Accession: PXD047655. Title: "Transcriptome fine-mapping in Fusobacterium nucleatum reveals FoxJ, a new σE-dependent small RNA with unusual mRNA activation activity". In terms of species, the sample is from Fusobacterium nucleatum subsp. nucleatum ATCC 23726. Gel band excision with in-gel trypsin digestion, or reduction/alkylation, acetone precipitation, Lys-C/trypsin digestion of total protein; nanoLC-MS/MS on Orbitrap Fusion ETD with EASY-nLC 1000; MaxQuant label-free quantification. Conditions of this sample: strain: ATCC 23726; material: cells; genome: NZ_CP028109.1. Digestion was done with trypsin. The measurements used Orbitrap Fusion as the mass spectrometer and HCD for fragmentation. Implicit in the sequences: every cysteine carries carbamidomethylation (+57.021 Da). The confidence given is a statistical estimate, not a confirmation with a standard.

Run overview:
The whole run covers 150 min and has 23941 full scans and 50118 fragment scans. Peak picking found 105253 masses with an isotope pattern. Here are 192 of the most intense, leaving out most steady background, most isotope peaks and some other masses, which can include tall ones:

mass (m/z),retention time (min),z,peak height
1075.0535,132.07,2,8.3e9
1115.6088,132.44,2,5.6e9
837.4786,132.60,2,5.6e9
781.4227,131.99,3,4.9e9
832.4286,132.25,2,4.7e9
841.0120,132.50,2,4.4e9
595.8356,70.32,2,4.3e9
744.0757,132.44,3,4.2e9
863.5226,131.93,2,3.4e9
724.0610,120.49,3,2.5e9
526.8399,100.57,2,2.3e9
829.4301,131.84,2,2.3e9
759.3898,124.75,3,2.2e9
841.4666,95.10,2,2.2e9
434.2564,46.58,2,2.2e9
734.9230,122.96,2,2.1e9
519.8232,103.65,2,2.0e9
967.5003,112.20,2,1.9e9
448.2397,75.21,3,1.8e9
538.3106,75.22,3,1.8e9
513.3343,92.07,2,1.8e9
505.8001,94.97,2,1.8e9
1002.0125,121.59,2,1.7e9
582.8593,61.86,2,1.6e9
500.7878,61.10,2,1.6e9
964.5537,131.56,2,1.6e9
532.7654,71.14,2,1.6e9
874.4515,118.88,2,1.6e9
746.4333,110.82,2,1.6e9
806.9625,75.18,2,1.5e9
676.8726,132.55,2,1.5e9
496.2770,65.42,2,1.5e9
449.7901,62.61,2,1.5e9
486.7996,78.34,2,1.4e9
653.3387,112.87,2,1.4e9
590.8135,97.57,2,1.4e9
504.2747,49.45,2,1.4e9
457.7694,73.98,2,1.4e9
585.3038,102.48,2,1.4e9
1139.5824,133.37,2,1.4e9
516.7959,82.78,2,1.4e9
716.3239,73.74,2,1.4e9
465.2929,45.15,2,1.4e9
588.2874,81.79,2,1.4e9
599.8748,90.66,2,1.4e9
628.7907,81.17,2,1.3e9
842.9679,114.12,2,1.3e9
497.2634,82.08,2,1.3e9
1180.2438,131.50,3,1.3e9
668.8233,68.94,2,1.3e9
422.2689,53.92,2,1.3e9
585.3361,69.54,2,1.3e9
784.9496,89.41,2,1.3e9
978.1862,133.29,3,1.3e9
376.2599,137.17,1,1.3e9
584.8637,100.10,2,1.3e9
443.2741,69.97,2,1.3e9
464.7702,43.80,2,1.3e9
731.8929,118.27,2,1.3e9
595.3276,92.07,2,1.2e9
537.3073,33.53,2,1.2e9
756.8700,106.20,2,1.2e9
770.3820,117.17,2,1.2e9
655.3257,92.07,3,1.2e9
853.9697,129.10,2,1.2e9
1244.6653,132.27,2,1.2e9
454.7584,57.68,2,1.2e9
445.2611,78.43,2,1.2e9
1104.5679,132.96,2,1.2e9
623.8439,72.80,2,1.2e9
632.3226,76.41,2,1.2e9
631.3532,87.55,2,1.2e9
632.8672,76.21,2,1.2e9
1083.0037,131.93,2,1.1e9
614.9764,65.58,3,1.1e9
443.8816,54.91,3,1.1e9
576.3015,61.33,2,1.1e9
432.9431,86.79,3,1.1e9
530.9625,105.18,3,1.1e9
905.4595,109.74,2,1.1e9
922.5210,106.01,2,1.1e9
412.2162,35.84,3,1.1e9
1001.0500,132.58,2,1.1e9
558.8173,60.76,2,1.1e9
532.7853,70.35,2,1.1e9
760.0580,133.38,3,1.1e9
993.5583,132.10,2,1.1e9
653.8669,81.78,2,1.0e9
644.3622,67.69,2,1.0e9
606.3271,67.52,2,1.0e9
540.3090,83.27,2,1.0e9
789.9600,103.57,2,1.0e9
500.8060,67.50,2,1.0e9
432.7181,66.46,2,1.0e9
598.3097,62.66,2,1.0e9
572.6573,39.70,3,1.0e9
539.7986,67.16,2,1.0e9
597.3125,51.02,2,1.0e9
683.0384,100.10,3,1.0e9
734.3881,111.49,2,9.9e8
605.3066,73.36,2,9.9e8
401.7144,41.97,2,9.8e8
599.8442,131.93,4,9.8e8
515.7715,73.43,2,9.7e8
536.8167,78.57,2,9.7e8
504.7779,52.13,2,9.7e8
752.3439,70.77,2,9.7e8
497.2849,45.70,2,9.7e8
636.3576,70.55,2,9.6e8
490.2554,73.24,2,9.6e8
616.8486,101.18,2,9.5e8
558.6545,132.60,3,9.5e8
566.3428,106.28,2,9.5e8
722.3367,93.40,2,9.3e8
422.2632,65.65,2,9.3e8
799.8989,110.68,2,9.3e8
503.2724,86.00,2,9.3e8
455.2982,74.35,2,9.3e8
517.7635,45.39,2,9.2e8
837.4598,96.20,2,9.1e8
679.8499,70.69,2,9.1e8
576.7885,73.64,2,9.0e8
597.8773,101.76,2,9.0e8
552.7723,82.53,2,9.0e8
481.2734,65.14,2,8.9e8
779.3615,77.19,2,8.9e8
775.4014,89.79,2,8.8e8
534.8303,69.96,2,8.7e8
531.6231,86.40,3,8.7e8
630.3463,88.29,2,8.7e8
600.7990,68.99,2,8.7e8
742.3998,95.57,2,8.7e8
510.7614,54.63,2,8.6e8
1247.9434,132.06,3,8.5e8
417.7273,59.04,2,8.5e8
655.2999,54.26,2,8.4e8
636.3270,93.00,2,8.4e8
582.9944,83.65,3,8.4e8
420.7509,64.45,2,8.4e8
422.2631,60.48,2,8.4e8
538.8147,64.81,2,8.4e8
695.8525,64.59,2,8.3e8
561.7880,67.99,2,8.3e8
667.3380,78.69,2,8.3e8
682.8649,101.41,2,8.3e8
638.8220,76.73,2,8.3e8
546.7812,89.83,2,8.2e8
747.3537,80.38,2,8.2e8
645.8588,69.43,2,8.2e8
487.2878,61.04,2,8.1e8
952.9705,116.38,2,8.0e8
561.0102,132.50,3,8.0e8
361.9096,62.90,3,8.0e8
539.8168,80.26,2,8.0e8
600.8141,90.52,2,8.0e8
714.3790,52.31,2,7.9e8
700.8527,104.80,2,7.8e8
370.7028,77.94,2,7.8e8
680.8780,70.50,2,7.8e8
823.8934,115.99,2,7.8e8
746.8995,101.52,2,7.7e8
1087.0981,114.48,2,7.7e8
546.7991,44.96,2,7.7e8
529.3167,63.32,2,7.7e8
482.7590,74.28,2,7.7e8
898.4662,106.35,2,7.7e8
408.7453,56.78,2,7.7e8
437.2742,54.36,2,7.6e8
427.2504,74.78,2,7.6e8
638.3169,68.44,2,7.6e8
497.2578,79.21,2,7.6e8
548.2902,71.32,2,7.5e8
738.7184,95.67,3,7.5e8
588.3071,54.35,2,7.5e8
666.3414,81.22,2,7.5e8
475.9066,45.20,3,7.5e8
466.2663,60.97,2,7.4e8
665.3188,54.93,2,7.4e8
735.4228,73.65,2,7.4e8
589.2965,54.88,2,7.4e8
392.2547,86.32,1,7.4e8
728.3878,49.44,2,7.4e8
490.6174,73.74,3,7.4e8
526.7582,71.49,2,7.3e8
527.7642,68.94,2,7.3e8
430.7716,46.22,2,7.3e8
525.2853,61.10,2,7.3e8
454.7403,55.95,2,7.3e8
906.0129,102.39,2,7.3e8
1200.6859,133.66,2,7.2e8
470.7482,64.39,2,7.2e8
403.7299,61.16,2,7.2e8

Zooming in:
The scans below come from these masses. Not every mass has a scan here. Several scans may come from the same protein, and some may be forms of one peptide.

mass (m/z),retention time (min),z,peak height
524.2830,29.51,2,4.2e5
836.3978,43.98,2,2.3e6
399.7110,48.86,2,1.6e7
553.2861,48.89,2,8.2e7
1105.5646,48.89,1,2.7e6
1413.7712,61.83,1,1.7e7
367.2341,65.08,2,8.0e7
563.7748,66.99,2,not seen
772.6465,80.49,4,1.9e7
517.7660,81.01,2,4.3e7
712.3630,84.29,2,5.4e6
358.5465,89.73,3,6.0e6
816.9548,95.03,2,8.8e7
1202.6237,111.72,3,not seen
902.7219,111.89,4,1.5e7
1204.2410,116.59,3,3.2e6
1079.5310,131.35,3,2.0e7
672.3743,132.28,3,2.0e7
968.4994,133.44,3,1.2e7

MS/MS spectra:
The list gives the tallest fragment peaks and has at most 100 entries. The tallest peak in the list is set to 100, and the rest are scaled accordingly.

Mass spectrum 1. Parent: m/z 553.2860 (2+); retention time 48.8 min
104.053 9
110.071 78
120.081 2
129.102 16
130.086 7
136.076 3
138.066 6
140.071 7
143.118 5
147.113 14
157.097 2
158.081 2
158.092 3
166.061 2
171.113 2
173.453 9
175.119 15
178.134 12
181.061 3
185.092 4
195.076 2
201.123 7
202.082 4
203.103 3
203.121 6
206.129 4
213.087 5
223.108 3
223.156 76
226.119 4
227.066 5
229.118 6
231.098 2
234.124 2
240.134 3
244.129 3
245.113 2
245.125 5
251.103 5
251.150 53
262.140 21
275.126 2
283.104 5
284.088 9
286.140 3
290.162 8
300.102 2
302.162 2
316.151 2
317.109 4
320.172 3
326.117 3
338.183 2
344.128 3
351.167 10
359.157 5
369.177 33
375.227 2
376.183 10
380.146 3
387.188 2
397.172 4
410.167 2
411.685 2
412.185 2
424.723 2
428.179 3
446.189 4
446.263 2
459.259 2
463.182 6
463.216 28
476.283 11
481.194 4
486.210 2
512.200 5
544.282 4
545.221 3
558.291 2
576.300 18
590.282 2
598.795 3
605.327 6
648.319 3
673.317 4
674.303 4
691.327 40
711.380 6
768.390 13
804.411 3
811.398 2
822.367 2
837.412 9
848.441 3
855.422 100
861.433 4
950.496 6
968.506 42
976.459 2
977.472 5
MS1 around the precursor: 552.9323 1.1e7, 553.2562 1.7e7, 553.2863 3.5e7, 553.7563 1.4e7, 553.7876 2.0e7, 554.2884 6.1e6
Assignment: HLSYETISR
P(correct): 99%
Also possible: none
From: Lipoprotein (FN1899, Q8RHU4)
Fragment matches: 110.071 [imm. H] | 136.076 [imm. Y] | 158.092 [y1-NH3] | 175.119 [y1] | 201.123 [LS internal] | 223.108 [SY-CO internal] | 223.156 [a2] | 245.125 [y2-NH3] | 251.103 [SY internal] | 251.150 [b2] | 320.172 [b3-H2O] | 338.183 [b3] | 376.183 [y6-NH3^2] | 380.146 [SYE internal] | 459.259 [y4-NH3] | 476.283 [y4] | 481.194 [SYET internal] | 544.282 [precursor-H2O^2] | 605.327 [y5] | 768.390 [y6] | 837.412 [y7-H2O] | 855.422 [y7] | 950.496 [y8-H2O] | 968.506 [y8]
Probable co-eluting peptide: ETMVNSFHHQAIDK [z=3] - 147.113 [y1] | 231.098 [b2] | 262.140 [y2] | 375.227 [y3] | 446.263 [y4] | 711.380 [y6] | 848.441 [y7]

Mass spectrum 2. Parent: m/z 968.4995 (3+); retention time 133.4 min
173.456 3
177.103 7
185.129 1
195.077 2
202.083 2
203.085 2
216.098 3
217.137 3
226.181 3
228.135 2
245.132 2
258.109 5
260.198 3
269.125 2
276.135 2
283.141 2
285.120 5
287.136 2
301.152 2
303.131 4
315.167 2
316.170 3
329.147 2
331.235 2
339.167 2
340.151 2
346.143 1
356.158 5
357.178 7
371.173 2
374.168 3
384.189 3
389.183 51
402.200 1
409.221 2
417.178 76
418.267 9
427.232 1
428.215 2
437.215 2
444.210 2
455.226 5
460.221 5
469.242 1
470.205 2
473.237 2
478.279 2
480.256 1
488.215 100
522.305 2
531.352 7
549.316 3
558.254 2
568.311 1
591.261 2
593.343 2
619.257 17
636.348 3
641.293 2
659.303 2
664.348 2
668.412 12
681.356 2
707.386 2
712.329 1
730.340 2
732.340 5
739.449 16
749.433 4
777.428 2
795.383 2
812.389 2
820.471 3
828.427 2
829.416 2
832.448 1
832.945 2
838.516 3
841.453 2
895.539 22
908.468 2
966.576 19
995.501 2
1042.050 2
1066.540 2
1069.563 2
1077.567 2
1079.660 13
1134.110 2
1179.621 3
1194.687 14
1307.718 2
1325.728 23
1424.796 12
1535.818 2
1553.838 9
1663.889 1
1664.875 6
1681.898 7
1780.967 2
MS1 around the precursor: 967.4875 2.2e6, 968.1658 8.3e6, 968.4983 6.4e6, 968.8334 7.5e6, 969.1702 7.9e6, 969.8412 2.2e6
Assignment: no peptide assigned
Some peaks fit a peptide that may have been co-isolated: QTGFAMLATNSVQEVMDLAGVAHLSALK [z=3] - 260.198 [y2] | 287.136 [b3] | 331.235 [y3] | 418.267 [y4] | 531.352 [y5] | 668.412 [y6] | 739.449 [y7] | 838.516 [y8] | 895.539 [y9] | 966.576 [y10] | 1079.660 [y11] | 1194.687 [y12] | 1325.728 [y13] | 1424.796 [y14] | 1553.838 [y15] | 1681.898 [y16] | 1780.967 [y17]

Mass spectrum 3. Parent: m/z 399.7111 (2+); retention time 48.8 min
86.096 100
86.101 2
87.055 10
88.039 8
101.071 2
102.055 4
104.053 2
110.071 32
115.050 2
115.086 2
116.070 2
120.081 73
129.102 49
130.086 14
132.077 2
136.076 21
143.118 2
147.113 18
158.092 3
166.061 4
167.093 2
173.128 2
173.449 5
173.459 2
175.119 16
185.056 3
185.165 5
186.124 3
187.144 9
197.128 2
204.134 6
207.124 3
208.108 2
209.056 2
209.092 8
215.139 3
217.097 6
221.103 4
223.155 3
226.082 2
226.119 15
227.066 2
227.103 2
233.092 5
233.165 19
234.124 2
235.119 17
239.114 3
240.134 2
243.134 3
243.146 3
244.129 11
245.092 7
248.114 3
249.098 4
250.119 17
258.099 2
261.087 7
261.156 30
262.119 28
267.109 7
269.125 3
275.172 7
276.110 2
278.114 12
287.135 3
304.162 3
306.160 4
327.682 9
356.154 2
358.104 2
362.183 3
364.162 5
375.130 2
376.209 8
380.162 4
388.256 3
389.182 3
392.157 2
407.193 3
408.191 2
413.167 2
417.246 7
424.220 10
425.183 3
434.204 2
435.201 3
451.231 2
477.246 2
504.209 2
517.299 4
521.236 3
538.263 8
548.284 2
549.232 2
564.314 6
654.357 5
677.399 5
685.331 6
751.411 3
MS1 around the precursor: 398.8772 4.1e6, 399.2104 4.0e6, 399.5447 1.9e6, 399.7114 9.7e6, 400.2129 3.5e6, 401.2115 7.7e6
Assignment: YFLNGGK
P(correct): 30%
Also possible: AYFVNGK (5%)
Another sequence also explains some of the peaks.
From: MORN repeat protein (HMPREF0397_1485, D5RE50), if the peptide is right
Fragment matches (first sequence): 86.096 [imm. L/I] | 87.055 [imm. N] | 120.081 [imm. F] | 129.102 [y1-H2O] | 130.086 [y1-NH3] | 136.076 [imm. Y] | 147.113 [y1] | 186.124 [y2-H2O] | 204.134 [y2] | 243.146 [y3-H2O] | 244.129 [y3-NH3] | 261.156 [y3] | 424.220 [b3] | 521.236 [b4-NH3] | 538.263 [b4]

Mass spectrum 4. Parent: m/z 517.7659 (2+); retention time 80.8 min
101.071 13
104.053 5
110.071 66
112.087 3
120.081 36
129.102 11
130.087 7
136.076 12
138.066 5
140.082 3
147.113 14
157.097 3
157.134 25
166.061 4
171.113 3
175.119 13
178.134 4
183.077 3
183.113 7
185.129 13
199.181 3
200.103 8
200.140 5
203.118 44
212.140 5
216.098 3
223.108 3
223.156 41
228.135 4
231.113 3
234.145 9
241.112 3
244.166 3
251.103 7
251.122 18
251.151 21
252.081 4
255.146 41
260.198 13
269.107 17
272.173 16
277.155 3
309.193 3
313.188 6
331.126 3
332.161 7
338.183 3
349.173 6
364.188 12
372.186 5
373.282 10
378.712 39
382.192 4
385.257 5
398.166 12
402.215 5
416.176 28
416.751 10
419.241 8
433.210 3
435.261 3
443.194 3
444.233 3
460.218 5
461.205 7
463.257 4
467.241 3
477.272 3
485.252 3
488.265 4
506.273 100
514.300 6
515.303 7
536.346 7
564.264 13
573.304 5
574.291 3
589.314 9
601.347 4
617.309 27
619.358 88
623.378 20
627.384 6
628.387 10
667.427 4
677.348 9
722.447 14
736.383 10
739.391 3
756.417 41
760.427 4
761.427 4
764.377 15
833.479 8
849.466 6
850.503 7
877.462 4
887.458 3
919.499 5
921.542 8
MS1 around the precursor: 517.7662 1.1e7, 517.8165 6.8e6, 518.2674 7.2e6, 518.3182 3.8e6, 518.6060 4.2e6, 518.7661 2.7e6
Assignment: FMHISFPR
P(correct): 99%
Also possible: none
From: Lipoprotein (FN1899, Q8RHU4)
Fragment matches: 104.053 [imm. M] | 110.071 [imm. H] | 112.087 [imm. R-NH3] | 120.081 [imm. F] | 175.119 [y1] | 223.156 [HI-CO internal] | 241.112 [MH-CO internal] | 251.122 [a2] | 251.151 [HI internal] | 255.146 [y2-NH3] | 269.107 [MH internal] | 272.173 [y2] | 332.161 [SFP internal] | 338.183 [HIS internal] | 378.712 [y6^2] | 382.192 [MHI internal] | 398.166 [b3-H2O] | 402.215 [y3-NH3] | 416.176 [b3] | 419.241 [y3] | 444.233 [y7^2] | 485.252 [HISF internal] | 488.265 [y4-H2O] | 506.273 [y4] | 601.347 [y5-H2O] | 619.358 [y5] | 739.391 [y6-NH3] | 756.417 [y6] | 887.458 [y7]
Probable co-eluting peptide: RLMSEFLLSQDSK [z=3] - 147.113 [y1] | 234.145 [y2] | 349.173 [y3] | 564.264 [y5] | 617.309 [b5] | 677.348 [y6] | 764.377 [b6] | 877.462 [b7]

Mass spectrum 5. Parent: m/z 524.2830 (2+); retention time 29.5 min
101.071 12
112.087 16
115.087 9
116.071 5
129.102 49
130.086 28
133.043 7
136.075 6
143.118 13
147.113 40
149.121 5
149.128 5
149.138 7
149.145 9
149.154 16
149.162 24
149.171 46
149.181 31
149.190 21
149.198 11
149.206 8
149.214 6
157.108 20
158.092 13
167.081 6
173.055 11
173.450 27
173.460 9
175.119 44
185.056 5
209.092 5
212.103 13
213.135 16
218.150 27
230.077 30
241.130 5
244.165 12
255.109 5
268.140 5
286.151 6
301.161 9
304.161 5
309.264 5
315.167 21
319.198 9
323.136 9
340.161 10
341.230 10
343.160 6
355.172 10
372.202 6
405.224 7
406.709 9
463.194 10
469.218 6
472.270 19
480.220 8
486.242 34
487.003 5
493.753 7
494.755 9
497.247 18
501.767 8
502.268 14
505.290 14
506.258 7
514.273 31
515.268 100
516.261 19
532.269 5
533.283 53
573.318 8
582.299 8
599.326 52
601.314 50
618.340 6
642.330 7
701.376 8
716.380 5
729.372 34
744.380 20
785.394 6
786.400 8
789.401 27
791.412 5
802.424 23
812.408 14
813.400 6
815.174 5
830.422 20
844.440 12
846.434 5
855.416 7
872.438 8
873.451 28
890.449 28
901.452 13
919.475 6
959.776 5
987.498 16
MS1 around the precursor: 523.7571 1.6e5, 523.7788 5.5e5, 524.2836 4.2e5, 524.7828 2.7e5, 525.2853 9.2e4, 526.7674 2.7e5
Assignment: RAIMEQTAK
P(correct): 99%
Also possible: none
From: Lipoprotein (FN1899, Q8RHU4)
Fragment matches: 101.071 [imm. Q] | 112.087 [imm. R-NH3] | 129.102 [y1-H2O] | 130.086 [y1-NH3] | 147.113 [y1] | 218.150 [y2] | 301.161 [b5^2] | 319.198 [y3] | 341.230 [b3] | 406.709 [b7-H2O^2] | 472.270 [b4] | 573.318 [a5] | 601.314 [b5] | 701.376 [a6] | 729.372 [b6] | 802.424 [a7] | 812.408 [b7-H2O] | 813.400 [b7-NH3] | 830.422 [b7] | 873.451 [y8-H2O] | 901.452 [b8]

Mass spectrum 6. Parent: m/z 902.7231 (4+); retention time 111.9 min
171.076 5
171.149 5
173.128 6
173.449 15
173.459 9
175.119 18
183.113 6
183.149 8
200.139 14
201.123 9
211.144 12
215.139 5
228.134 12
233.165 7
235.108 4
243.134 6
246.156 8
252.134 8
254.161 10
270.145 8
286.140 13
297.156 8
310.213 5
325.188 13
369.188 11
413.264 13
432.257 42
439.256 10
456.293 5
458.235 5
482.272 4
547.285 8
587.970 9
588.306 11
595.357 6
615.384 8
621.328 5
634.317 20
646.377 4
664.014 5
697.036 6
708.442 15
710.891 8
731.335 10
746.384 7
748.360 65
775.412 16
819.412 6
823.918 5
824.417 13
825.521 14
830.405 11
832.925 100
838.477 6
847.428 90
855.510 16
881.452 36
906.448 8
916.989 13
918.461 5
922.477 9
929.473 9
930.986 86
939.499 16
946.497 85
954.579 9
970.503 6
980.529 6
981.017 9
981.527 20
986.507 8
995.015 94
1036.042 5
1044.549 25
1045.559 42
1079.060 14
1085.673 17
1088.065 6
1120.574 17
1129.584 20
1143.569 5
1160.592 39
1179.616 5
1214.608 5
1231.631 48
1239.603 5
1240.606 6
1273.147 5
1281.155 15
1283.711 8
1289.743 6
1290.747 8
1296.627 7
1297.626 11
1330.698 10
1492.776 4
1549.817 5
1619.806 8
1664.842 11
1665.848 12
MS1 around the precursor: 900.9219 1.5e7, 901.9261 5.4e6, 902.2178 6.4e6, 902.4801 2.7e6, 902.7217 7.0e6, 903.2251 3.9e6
Assignment: RPDILLFVNNTHEDPVQVSTVADVVVNSDSVAR picked at isotope +2
P(correct): 99%
Also possible: none
From: Lipoprotein (FN1899, Q8RHU4)
Fragment matches: 173.128 [TV-CO internal] | 175.119 [y1] | 183.113 [TV-H2O internal] | 200.139 [VQ-CO internal] | 201.123 [TV internal] | 228.134 [VQ internal] | 246.156 [y2] | 254.161 [b2] | 286.140 [VAD internal] | 325.188 [PVQ internal] | 369.188 [b3] | 432.257 [y4] | 439.256 [PDIL internal] | 482.272 [b4] | 547.285 [y5] | 587.970 [b15^3] | 588.306 [b15^3 13C] | 595.357 [b5] | 634.317 [y6] | 708.442 [b6] | 710.891 [b12^2] | 731.335 [y7-NH3] | 748.360 [y7] | 775.412 [b13^2] | 823.918 [b14-H2O^2] | 824.417 [b14-NH3^2] | 830.405 [y8-NH3] | 832.925 [b14^2] | 838.477 [b7-NH3] | 847.428 [y8] | 855.510 [b7] | 881.452 [b15^2] | 922.477 [b16-NH3^2] | 929.473 [y9-NH3] | 930.986 [b16^2] | 946.497 [y9] | 954.579 [b8] | 986.507 [b17-NH3^2] | 995.015 [b17^2] | 1036.042 [b18-NH3^2] | 1044.549 [b18^2] | 1045.559 [y10] | 1079.060 [b19-H2O^2] | 1088.065 [b19^2] | 1129.584 [b20-H2O^2] | 1143.569 [y11-NH3] | 1160.592 [y11] | 1179.616 [b21-NH3^2] | 1214.608 [y12-NH3] | 1231.631 [y12] | 1281.155 [b23^2] | 1283.711 [b11] | 1330.698 [y13] | 1549.817 [b13] | 1664.842 [b14] | 1665.848 [b14 13C]

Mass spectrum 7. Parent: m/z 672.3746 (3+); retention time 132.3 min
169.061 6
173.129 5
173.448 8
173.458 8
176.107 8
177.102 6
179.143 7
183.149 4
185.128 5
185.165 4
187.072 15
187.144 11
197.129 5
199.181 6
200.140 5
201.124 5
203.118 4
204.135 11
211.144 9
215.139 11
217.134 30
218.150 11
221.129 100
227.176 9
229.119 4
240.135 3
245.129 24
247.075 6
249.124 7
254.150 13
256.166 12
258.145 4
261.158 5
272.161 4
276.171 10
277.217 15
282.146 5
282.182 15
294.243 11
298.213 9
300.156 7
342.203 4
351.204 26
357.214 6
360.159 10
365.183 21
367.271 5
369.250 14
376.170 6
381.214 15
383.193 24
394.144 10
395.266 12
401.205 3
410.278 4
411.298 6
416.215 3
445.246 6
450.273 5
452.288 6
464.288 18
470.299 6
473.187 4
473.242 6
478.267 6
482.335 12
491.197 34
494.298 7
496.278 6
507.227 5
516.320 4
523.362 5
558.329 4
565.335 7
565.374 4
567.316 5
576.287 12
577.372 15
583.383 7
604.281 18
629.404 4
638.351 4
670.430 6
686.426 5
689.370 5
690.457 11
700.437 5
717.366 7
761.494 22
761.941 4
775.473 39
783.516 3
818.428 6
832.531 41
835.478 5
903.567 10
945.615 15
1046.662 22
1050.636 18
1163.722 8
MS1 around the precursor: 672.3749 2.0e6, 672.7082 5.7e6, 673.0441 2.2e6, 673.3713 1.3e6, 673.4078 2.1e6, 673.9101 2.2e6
Assignment: TFPFMDLIFKPLAIYAK
P(correct): 99%
Also possible: none
From: GPI inositol-deacylase PGAP1-like alpha/beta domain-containing protein (HMPREF0397_0960, D5RCM5)
Fragment matches: 200.140 [y2-H2O] | 201.124 [y2-NH3] | 218.150 [y2] | 221.129 [a2] | 249.124 [b2] | 282.182 [PLA internal] | 298.213 [LAI internal] | 342.203 [DLI internal] | 360.159 [MDL internal] | 376.170 [PFM internal] | 381.214 [y3] | 394.144 [FMD internal] | 395.266 [PLAI internal] | 410.278 [KPLA internal] | 452.288 [y8^2] | 473.242 [MDLI internal] | 491.197 [PFMD internal] | 494.298 [y4] | 507.227 [FMDL internal] | 558.329 [PLAIY internal] | 565.335 [y5] | 604.281 [PFMDL internal] | 717.366 [PFMDLI internal] | 761.941 [y13^2] | 775.473 [y7] | 835.478 [y14^2] | 903.567 [y8] | 1050.636 [y9] | 1163.722 [y10]

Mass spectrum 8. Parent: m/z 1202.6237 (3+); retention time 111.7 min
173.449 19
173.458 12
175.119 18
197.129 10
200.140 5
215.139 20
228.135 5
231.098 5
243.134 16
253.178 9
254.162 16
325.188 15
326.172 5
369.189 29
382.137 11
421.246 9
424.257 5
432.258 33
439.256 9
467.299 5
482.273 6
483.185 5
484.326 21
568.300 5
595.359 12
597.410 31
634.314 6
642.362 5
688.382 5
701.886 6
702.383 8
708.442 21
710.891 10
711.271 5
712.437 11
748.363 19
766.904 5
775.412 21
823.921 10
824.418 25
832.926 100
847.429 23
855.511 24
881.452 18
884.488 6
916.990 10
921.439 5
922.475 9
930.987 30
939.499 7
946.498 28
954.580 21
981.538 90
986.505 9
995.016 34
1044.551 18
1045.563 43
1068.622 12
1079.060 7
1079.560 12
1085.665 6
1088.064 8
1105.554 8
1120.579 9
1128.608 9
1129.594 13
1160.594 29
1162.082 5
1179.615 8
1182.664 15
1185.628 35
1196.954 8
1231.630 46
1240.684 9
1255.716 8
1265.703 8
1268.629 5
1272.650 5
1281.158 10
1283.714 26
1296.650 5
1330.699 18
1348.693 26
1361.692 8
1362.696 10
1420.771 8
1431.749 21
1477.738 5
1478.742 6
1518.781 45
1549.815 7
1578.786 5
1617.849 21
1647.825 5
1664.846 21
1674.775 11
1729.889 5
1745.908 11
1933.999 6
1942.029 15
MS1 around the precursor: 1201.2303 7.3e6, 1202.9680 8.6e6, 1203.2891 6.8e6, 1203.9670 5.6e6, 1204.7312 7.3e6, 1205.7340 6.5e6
Assignment: RPDILLFVNNTHEDPVQVSTVADVVVNSDSVAR
P(correct): 99%
Also possible: none
From: Lipoprotein (FN1899, Q8RHU4)
Fragment matches: 175.119 [y1] | 197.129 [PV internal] | 200.140 [VQ-CO internal] | 228.135 [VQ internal] | 254.162 [b2] | 325.188 [PVQ internal] | 326.172 [PDI internal] | 369.189 [b3] | 382.137 [HED internal] | 424.257 [PVQV internal] | 432.258 [y4] | 439.256 [PDIL internal] | 482.273 [b4] | 483.185 [THED internal] | 595.359 [b5] | 634.314 [y6] | 642.362 [b11^2] | 701.886 [b12-H2O^2] | 702.383 [b12-NH3^2] | 708.442 [b6] | 710.891 [b12^2] | 748.363 [y7] | 766.904 [b13-NH3^2] | 775.412 [b13^2] | 823.921 [b14-H2O^2] | 824.418 [b14-NH3^2] | 832.926 [b14^2] | 847.429 [y8] | 855.511 [b7] | 881.452 [b15^2] | 922.475 [b16-NH3^2] | 930.987 [b16^2] | 946.498 [y9] | 954.580 [b8] | 986.505 [b17-NH3^2] | 995.016 [b17^2] | 1044.551 [b18^2] | 1045.563 [y10] | 1068.622 [b9] | 1079.060 [b19-H2O^2] | 1079.560 [b19-NH3^2] | 1088.064 [b19^2] | 1129.594 [b20-H2O^2] | 1160.594 [y11] | 1162.082 [y22^2] | 1179.615 [b21-NH3^2] | 1182.664 [b10] | 1196.954 [precursor-NH3^3] | 1231.630 [y12] | 1255.716 [a11] | 1265.703 [b11-H2O] | 1272.650 [b23-NH3^2] | 1281.158 [b23^2] | 1283.714 [b11] | 1330.699 [y13] | 1420.771 [b12] | 1431.749 [y14] | 1518.781 [y15] | 1549.815 [b13] | 1617.849 [y16] | 1647.825 [b14-NH3] | 1664.846 [b14] | 1745.908 [y17] | 1942.029 [y19]

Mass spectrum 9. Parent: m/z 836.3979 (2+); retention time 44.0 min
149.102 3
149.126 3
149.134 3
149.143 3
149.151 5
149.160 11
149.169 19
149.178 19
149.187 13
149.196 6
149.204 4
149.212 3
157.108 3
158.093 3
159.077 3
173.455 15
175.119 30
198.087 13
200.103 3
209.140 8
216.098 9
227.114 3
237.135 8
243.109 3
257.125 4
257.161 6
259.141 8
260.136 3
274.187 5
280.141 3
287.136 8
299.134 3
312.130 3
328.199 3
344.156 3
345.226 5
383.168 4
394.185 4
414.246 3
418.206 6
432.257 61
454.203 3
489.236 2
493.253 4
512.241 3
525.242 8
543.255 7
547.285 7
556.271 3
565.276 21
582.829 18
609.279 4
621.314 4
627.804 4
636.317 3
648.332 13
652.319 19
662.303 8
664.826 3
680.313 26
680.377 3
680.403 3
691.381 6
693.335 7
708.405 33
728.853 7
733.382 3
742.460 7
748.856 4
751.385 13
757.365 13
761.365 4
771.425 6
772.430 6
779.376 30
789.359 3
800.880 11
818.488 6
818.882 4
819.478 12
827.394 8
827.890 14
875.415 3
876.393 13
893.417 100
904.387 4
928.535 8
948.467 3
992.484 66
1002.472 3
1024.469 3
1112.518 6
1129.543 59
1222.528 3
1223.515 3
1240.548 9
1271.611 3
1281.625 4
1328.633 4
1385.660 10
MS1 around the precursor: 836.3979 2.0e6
Assignment: none found

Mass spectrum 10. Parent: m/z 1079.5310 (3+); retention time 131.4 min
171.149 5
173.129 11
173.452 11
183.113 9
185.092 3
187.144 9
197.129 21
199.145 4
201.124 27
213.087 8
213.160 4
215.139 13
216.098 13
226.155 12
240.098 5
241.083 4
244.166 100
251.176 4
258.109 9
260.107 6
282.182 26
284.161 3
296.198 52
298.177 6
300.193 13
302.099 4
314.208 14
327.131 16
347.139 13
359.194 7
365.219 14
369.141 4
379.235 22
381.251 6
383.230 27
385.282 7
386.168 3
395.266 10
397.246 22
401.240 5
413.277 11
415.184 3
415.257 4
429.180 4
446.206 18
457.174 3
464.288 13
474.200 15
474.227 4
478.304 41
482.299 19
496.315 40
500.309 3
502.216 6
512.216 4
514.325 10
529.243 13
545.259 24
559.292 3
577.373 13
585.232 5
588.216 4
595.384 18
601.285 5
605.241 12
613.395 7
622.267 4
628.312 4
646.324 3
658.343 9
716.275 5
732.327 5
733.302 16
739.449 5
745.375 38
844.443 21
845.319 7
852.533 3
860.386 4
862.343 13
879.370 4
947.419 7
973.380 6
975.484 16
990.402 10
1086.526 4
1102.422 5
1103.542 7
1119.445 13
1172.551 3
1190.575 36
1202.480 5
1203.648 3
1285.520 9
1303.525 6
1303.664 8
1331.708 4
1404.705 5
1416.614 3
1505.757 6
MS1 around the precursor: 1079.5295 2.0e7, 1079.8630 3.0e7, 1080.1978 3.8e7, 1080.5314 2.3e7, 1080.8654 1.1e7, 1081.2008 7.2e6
Assignment: ITVVTVPDNFMQEQETTISQMVSLADDPK
P(correct): 99%
Also possible: none
From: Lipoprotein (FN1899, Q8RHU4)
Fragment matches: 171.149 [VV-CO internal] | 173.129 [TV-CO internal] | 183.113 [TV-H2O internal] | 185.092 [PD-CO internal] | 187.144 [a2] | 197.129 [b2-H2O] | 199.145 [VV internal] | 201.124 [TV internal] | 213.087 [PD internal] | 215.139 [b2] | 216.098 [SQ internal] | 226.155 [y2-H2O] | 240.098 [QE-H2O internal] | 244.166 [y2] | 258.109 [QE internal] | 260.107 [MQ internal] | 282.182 [TVV-H2O internal] | 296.198 [b3-H2O] | 298.177 [TVP internal] | 300.193 [TVV internal] | 302.099 [ADD internal] | 314.208 [b3] | 327.131 [PDN internal] | 347.139 [SQM internal] | 359.194 [y3] | 385.282 [a4] | 386.168 [QEQ internal] | 395.266 [b4-H2O] | 397.246 [VTVP internal] | 401.240 [TVVT internal] | 413.277 [b4] | 415.184 [LADD internal] | 446.206 [SQMV internal] | 474.200 [PDNF internal] | 496.315 [b5-H2O] | 514.325 [b5] | 545.259 [y5] | 595.384 [b6-H2O] | 605.241 [PDNFM internal] | 613.395 [b6] | 658.343 [y6] | 733.302 [PDNFMQ internal] | 745.375 [y7] | 844.443 [y8] | 975.484 [y9] | 1086.526 [y10-NH3] | 1103.542 [y10] | 1190.575 [y11] | 1303.664 [y12] | 1404.705 [y13] | 1505.757 [y14]

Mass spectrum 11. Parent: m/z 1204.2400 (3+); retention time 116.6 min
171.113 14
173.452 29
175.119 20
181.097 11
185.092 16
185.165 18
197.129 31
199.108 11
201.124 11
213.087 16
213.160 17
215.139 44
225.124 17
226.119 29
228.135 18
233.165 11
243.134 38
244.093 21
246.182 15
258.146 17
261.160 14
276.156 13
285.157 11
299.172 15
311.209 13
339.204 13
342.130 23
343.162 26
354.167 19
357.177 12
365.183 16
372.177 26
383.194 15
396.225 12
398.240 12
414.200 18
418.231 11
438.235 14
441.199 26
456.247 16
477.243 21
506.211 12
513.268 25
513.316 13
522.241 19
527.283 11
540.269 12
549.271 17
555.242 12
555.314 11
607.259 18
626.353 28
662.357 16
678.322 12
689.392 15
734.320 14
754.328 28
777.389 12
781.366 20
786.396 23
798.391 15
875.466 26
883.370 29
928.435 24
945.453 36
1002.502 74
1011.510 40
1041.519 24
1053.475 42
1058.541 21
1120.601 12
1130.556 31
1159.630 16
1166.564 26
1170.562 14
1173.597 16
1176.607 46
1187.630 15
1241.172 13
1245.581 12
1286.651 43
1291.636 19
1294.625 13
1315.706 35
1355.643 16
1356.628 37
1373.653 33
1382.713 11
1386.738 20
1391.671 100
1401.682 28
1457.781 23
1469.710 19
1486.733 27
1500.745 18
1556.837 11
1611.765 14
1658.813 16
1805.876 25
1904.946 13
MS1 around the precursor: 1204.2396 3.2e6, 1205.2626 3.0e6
Assignment: QIAAHGGYFIEADLPSPTMGYPGALGIEFTDDEK
P(correct): 90%
Also possible: none
From: Lipoprotein (FN1899, Q8RHU4)
Fragment matches: 225.124 [b2-NH3] | 226.119 [PGA internal] | 258.146 [y2-H2O] | 276.156 [y2] | 299.172 [GALG internal] | 339.204 [PGAL internal] | 383.194 [PSPT internal] | 396.225 [PGALG internal] | 506.211 [y4] | 607.259 [y5] | 678.322 [b13-H2O^2] | 754.328 [y6] | 781.366 [b8-NH3] | 798.391 [b8] | 883.370 [y7] | 928.435 [b9-NH3] | 945.453 [b9] | 1041.519 [b10-NH3] | 1053.475 [y9] | 1058.541 [b10] | 1166.564 [y10] | 1170.562 [b11-NH3] | 1294.625 [y12] | 1355.643 [b13-H2O] | 1356.628 [b13-NH3] | 1373.653 [b13] | 1391.671 [y13] | 1469.710 [b14-NH3] | 1486.733 [b14] | 1611.765 [y15]

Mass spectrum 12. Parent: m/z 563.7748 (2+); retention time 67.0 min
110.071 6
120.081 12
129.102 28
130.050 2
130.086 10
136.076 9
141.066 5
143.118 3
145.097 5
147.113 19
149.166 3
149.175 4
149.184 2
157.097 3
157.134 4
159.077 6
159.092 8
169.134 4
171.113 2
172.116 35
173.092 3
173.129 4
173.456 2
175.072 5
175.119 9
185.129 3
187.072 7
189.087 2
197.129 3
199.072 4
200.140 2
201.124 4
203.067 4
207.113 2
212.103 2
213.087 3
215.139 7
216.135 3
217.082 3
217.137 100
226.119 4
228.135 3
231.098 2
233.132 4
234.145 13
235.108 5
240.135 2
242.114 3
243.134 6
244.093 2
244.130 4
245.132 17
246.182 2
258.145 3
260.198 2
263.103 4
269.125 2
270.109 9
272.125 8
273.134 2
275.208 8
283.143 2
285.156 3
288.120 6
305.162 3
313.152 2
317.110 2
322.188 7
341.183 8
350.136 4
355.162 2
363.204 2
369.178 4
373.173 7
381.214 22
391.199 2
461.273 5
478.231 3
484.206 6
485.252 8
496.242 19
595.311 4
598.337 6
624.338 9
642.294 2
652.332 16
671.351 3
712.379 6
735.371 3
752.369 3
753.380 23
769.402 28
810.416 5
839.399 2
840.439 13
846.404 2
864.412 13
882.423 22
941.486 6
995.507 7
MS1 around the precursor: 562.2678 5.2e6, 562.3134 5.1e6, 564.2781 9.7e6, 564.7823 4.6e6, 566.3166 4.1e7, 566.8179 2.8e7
Assignment: unassigned

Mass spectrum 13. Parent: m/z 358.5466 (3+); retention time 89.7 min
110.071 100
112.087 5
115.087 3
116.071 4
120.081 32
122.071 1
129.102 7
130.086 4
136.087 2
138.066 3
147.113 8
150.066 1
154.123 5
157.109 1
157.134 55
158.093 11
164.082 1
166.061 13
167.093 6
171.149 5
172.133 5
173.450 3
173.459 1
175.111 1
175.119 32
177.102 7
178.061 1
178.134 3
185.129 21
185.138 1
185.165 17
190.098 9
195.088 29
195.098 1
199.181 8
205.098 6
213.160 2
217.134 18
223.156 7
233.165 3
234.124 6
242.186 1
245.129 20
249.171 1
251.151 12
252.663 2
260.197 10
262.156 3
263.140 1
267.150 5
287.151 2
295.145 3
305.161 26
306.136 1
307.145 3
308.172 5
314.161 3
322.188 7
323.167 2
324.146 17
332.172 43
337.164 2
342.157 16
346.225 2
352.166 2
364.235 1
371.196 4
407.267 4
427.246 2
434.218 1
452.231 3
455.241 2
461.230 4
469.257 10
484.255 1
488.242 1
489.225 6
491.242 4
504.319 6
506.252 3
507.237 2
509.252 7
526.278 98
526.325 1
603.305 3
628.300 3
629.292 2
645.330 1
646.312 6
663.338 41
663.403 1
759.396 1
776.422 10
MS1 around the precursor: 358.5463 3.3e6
Assignment: IALIHGFFR
P(correct): 99%
Also possible: none
From: GPI inositol-deacylase PGAP1-like alpha/beta domain-containing protein (HMPREF0397_0960, D5RCM5)
Fragment matches: 110.071 [imm. H] | 112.087 [imm. R-NH3] | 120.081 [imm. F] | 157.109 [y1-H2O] | 157.134 [a2] | 158.093 [y1-NH3] | 167.093 [HG-CO internal] | 175.119 [y1] | 177.102 [GF-CO internal] | 185.129 [b2] | 195.088 [HG internal] | 205.098 [GF internal] | 223.156 [IH-CO internal] | 251.151 [IH internal] | 267.150 [FF-CO internal] | 295.145 [FF internal] | 305.161 [y2-NH3] | 308.172 [IHG internal] | 322.188 [y2] | 332.172 [y5^2] | 342.157 [HGF internal] | 352.166 [GFF internal] | 364.235 [LIH internal] | 452.231 [y3-NH3] | 455.241 [IHGF internal] | 469.257 [y3] | 489.225 [HGFF internal] | 509.252 [y4-NH3] | 526.278 [y4] | 646.312 [y5-NH3] | 663.338 [y5] | 759.396 [y6-NH3] | 776.422 [y6]

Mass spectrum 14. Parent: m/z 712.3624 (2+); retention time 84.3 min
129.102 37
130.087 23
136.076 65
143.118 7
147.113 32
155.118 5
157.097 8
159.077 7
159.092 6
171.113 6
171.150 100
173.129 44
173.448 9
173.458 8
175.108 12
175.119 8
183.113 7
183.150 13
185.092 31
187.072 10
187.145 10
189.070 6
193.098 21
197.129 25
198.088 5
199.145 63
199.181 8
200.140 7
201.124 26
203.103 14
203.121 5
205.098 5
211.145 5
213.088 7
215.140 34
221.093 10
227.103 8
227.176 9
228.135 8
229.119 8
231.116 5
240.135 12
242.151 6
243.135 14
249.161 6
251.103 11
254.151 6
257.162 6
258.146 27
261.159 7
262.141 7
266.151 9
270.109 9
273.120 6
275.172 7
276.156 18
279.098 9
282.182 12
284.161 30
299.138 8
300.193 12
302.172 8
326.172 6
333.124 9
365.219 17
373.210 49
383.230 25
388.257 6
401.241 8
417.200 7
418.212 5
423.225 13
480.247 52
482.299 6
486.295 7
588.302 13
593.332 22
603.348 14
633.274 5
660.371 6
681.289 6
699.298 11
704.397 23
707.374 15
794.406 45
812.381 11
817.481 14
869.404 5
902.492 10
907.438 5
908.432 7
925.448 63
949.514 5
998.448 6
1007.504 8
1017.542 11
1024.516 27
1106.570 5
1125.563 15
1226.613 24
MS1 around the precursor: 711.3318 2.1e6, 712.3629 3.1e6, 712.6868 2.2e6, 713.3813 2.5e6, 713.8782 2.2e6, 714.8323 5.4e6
Assignment: GYMGITSVEIPEK
P(correct): 90%
Also possible: none
From: a variant or close relative of Lipoprotein (FN1899, Q8RHU4)
Fragment matches: 129.102 [y1-H2O] | 130.087 [y1-NH3] | 136.076 [imm. Y] | 147.113 [y1] | 193.098 [a2] | 221.093 [b2] | 258.146 [y2-H2O] | 276.156 [y2] | 373.210 [y3] | 486.295 [y4] | 902.492 [y8]

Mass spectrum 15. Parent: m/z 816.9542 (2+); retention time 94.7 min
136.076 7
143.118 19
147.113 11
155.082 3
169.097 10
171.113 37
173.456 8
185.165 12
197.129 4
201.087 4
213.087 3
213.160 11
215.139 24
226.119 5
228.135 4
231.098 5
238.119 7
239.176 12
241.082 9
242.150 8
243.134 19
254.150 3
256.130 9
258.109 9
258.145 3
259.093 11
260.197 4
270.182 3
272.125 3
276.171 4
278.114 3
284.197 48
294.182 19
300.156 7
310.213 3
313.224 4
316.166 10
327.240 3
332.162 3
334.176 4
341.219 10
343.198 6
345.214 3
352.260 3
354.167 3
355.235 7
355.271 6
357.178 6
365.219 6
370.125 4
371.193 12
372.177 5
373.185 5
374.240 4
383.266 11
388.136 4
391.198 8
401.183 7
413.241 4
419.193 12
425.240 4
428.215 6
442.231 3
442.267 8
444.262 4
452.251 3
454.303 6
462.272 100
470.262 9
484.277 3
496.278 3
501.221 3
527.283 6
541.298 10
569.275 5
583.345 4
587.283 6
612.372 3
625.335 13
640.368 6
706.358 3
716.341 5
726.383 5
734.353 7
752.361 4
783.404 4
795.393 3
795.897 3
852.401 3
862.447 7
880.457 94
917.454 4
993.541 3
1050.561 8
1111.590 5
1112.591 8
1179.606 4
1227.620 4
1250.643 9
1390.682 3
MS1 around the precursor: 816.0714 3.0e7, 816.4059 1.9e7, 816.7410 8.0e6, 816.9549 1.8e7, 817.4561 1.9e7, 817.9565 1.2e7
Assignment: AVIVAEGIPGTYPAFK
P(correct): 98%
Also possible: none
From: Lipoprotein (FN1899, Q8RHU4)
Fragment matches: 136.076 [imm. Y] | 143.118 [a2] | 147.113 [y1] | 155.082 [PG internal] | 169.097 [PA internal] | 171.113 [b2] | 185.165 [VI-CO internal] | 201.087 [AE internal] | 213.160 [VI internal] | 238.119 [PGT-H2O internal] | 256.130 [PGT internal] | 258.109 [AEG internal] | 276.171 [y2-H2O] | 284.197 [b3] | 294.182 [y2] | 300.156 [VAE internal] | 316.166 [PAF internal] | 332.162 [YPA internal] | 355.271 [a4] | 357.178 [VAEG internal] | 365.219 [y3] | 371.193 [AEGI internal] | 383.266 [b4] | 413.241 [IVAE internal] | 419.193 [PGTY internal] | 444.262 [y4-H2O] | 454.303 [b5] | 462.272 [y4] | 583.345 [b6] | 587.283 [PGTYPA internal] | 612.372 [a7] | 625.335 [y5] | 640.368 [b7] | 726.383 [y6] | 783.404 [y7] | 862.447 [y8-H2O] | 880.457 [y8] | 993.541 [y9] | 1050.561 [y10] | 1179.606 [y11] | 1250.643 [y12]

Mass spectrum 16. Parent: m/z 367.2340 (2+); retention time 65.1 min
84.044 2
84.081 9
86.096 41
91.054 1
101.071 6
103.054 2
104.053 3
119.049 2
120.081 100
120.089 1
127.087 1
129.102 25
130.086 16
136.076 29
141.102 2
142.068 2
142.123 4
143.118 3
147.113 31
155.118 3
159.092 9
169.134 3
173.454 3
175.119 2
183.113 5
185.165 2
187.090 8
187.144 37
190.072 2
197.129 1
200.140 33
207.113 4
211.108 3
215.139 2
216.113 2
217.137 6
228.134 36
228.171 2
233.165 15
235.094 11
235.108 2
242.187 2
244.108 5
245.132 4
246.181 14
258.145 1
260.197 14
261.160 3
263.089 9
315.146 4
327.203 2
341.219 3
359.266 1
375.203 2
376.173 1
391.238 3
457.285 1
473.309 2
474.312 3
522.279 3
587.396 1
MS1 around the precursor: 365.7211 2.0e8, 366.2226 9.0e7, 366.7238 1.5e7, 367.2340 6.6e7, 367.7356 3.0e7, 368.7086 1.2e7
Assignment: none found

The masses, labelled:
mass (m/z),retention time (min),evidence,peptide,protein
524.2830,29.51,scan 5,RAIMEQTAK,Lipoprotein (Q8RHU4)
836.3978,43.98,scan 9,unassigned,-
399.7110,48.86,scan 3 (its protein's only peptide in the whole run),YFLNGGK (only a guess),"MORN repeat protein (D5RE50), if the peptide is right (rests on one peptide)"
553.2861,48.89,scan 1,HLSYETISR,Lipoprotein (Q8RHU4)
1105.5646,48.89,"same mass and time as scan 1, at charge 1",HLSYETISR,Lipoprotein (Q8RHU4)
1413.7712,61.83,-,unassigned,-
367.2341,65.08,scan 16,unassigned,-
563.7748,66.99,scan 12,unassigned,-
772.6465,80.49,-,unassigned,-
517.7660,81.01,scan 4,FMHISFPR,Lipoprotein (Q8RHU4)
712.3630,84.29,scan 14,GYMGITSVEIPEK,a variant or close relative of Lipoprotein (Q8RHU4)
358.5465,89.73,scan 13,IALIHGFFR,GPI inositol-deacylase PGAP1-like alpha/beta domain-containing protein (D5RCM5)
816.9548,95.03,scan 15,AVIVAEGIPGTYPAFK,Lipoprotein (Q8RHU4)
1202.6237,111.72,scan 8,RPDILLFVNNTHEDPVQVSTVADVVVNSDSVAR,Lipoprotein (Q8RHU4)
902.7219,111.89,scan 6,RPDILLFVNNTHEDPVQVSTVADVVVNSDSVAR picked at isotope +2,Lipoprotein (Q8RHU4)
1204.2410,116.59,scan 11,QIAAHGGYFIEADLPSPTMGYPGALGIEFTDDEK,Lipoprotein (Q8RHU4)
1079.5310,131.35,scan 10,ITVVTVPDNFMQEQETTISQMVSLADDPK,Lipoprotein (Q8RHU4)
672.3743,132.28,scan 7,TFPFMDLIFKPLAIYAK,GPI inositol-deacylase PGAP1-like alpha/beta domain-containing protein (D5RCM5)
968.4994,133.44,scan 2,unassigned,-

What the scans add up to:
- Scans 1, 4, 5, 6, 8, 10, 11, 14 and 15: 8 peptides of Lipoprotein (FN1899, Q8RHU4) or of its close relatives.
- Scans 7 and 13: 2 peptides of GPI inositol-deacylase PGAP1-like alpha/beta domain-containing protein (HMPREF0397_0960, D5RCM5). These scans cover residues 5-13 and 116-132 of its 215 residues.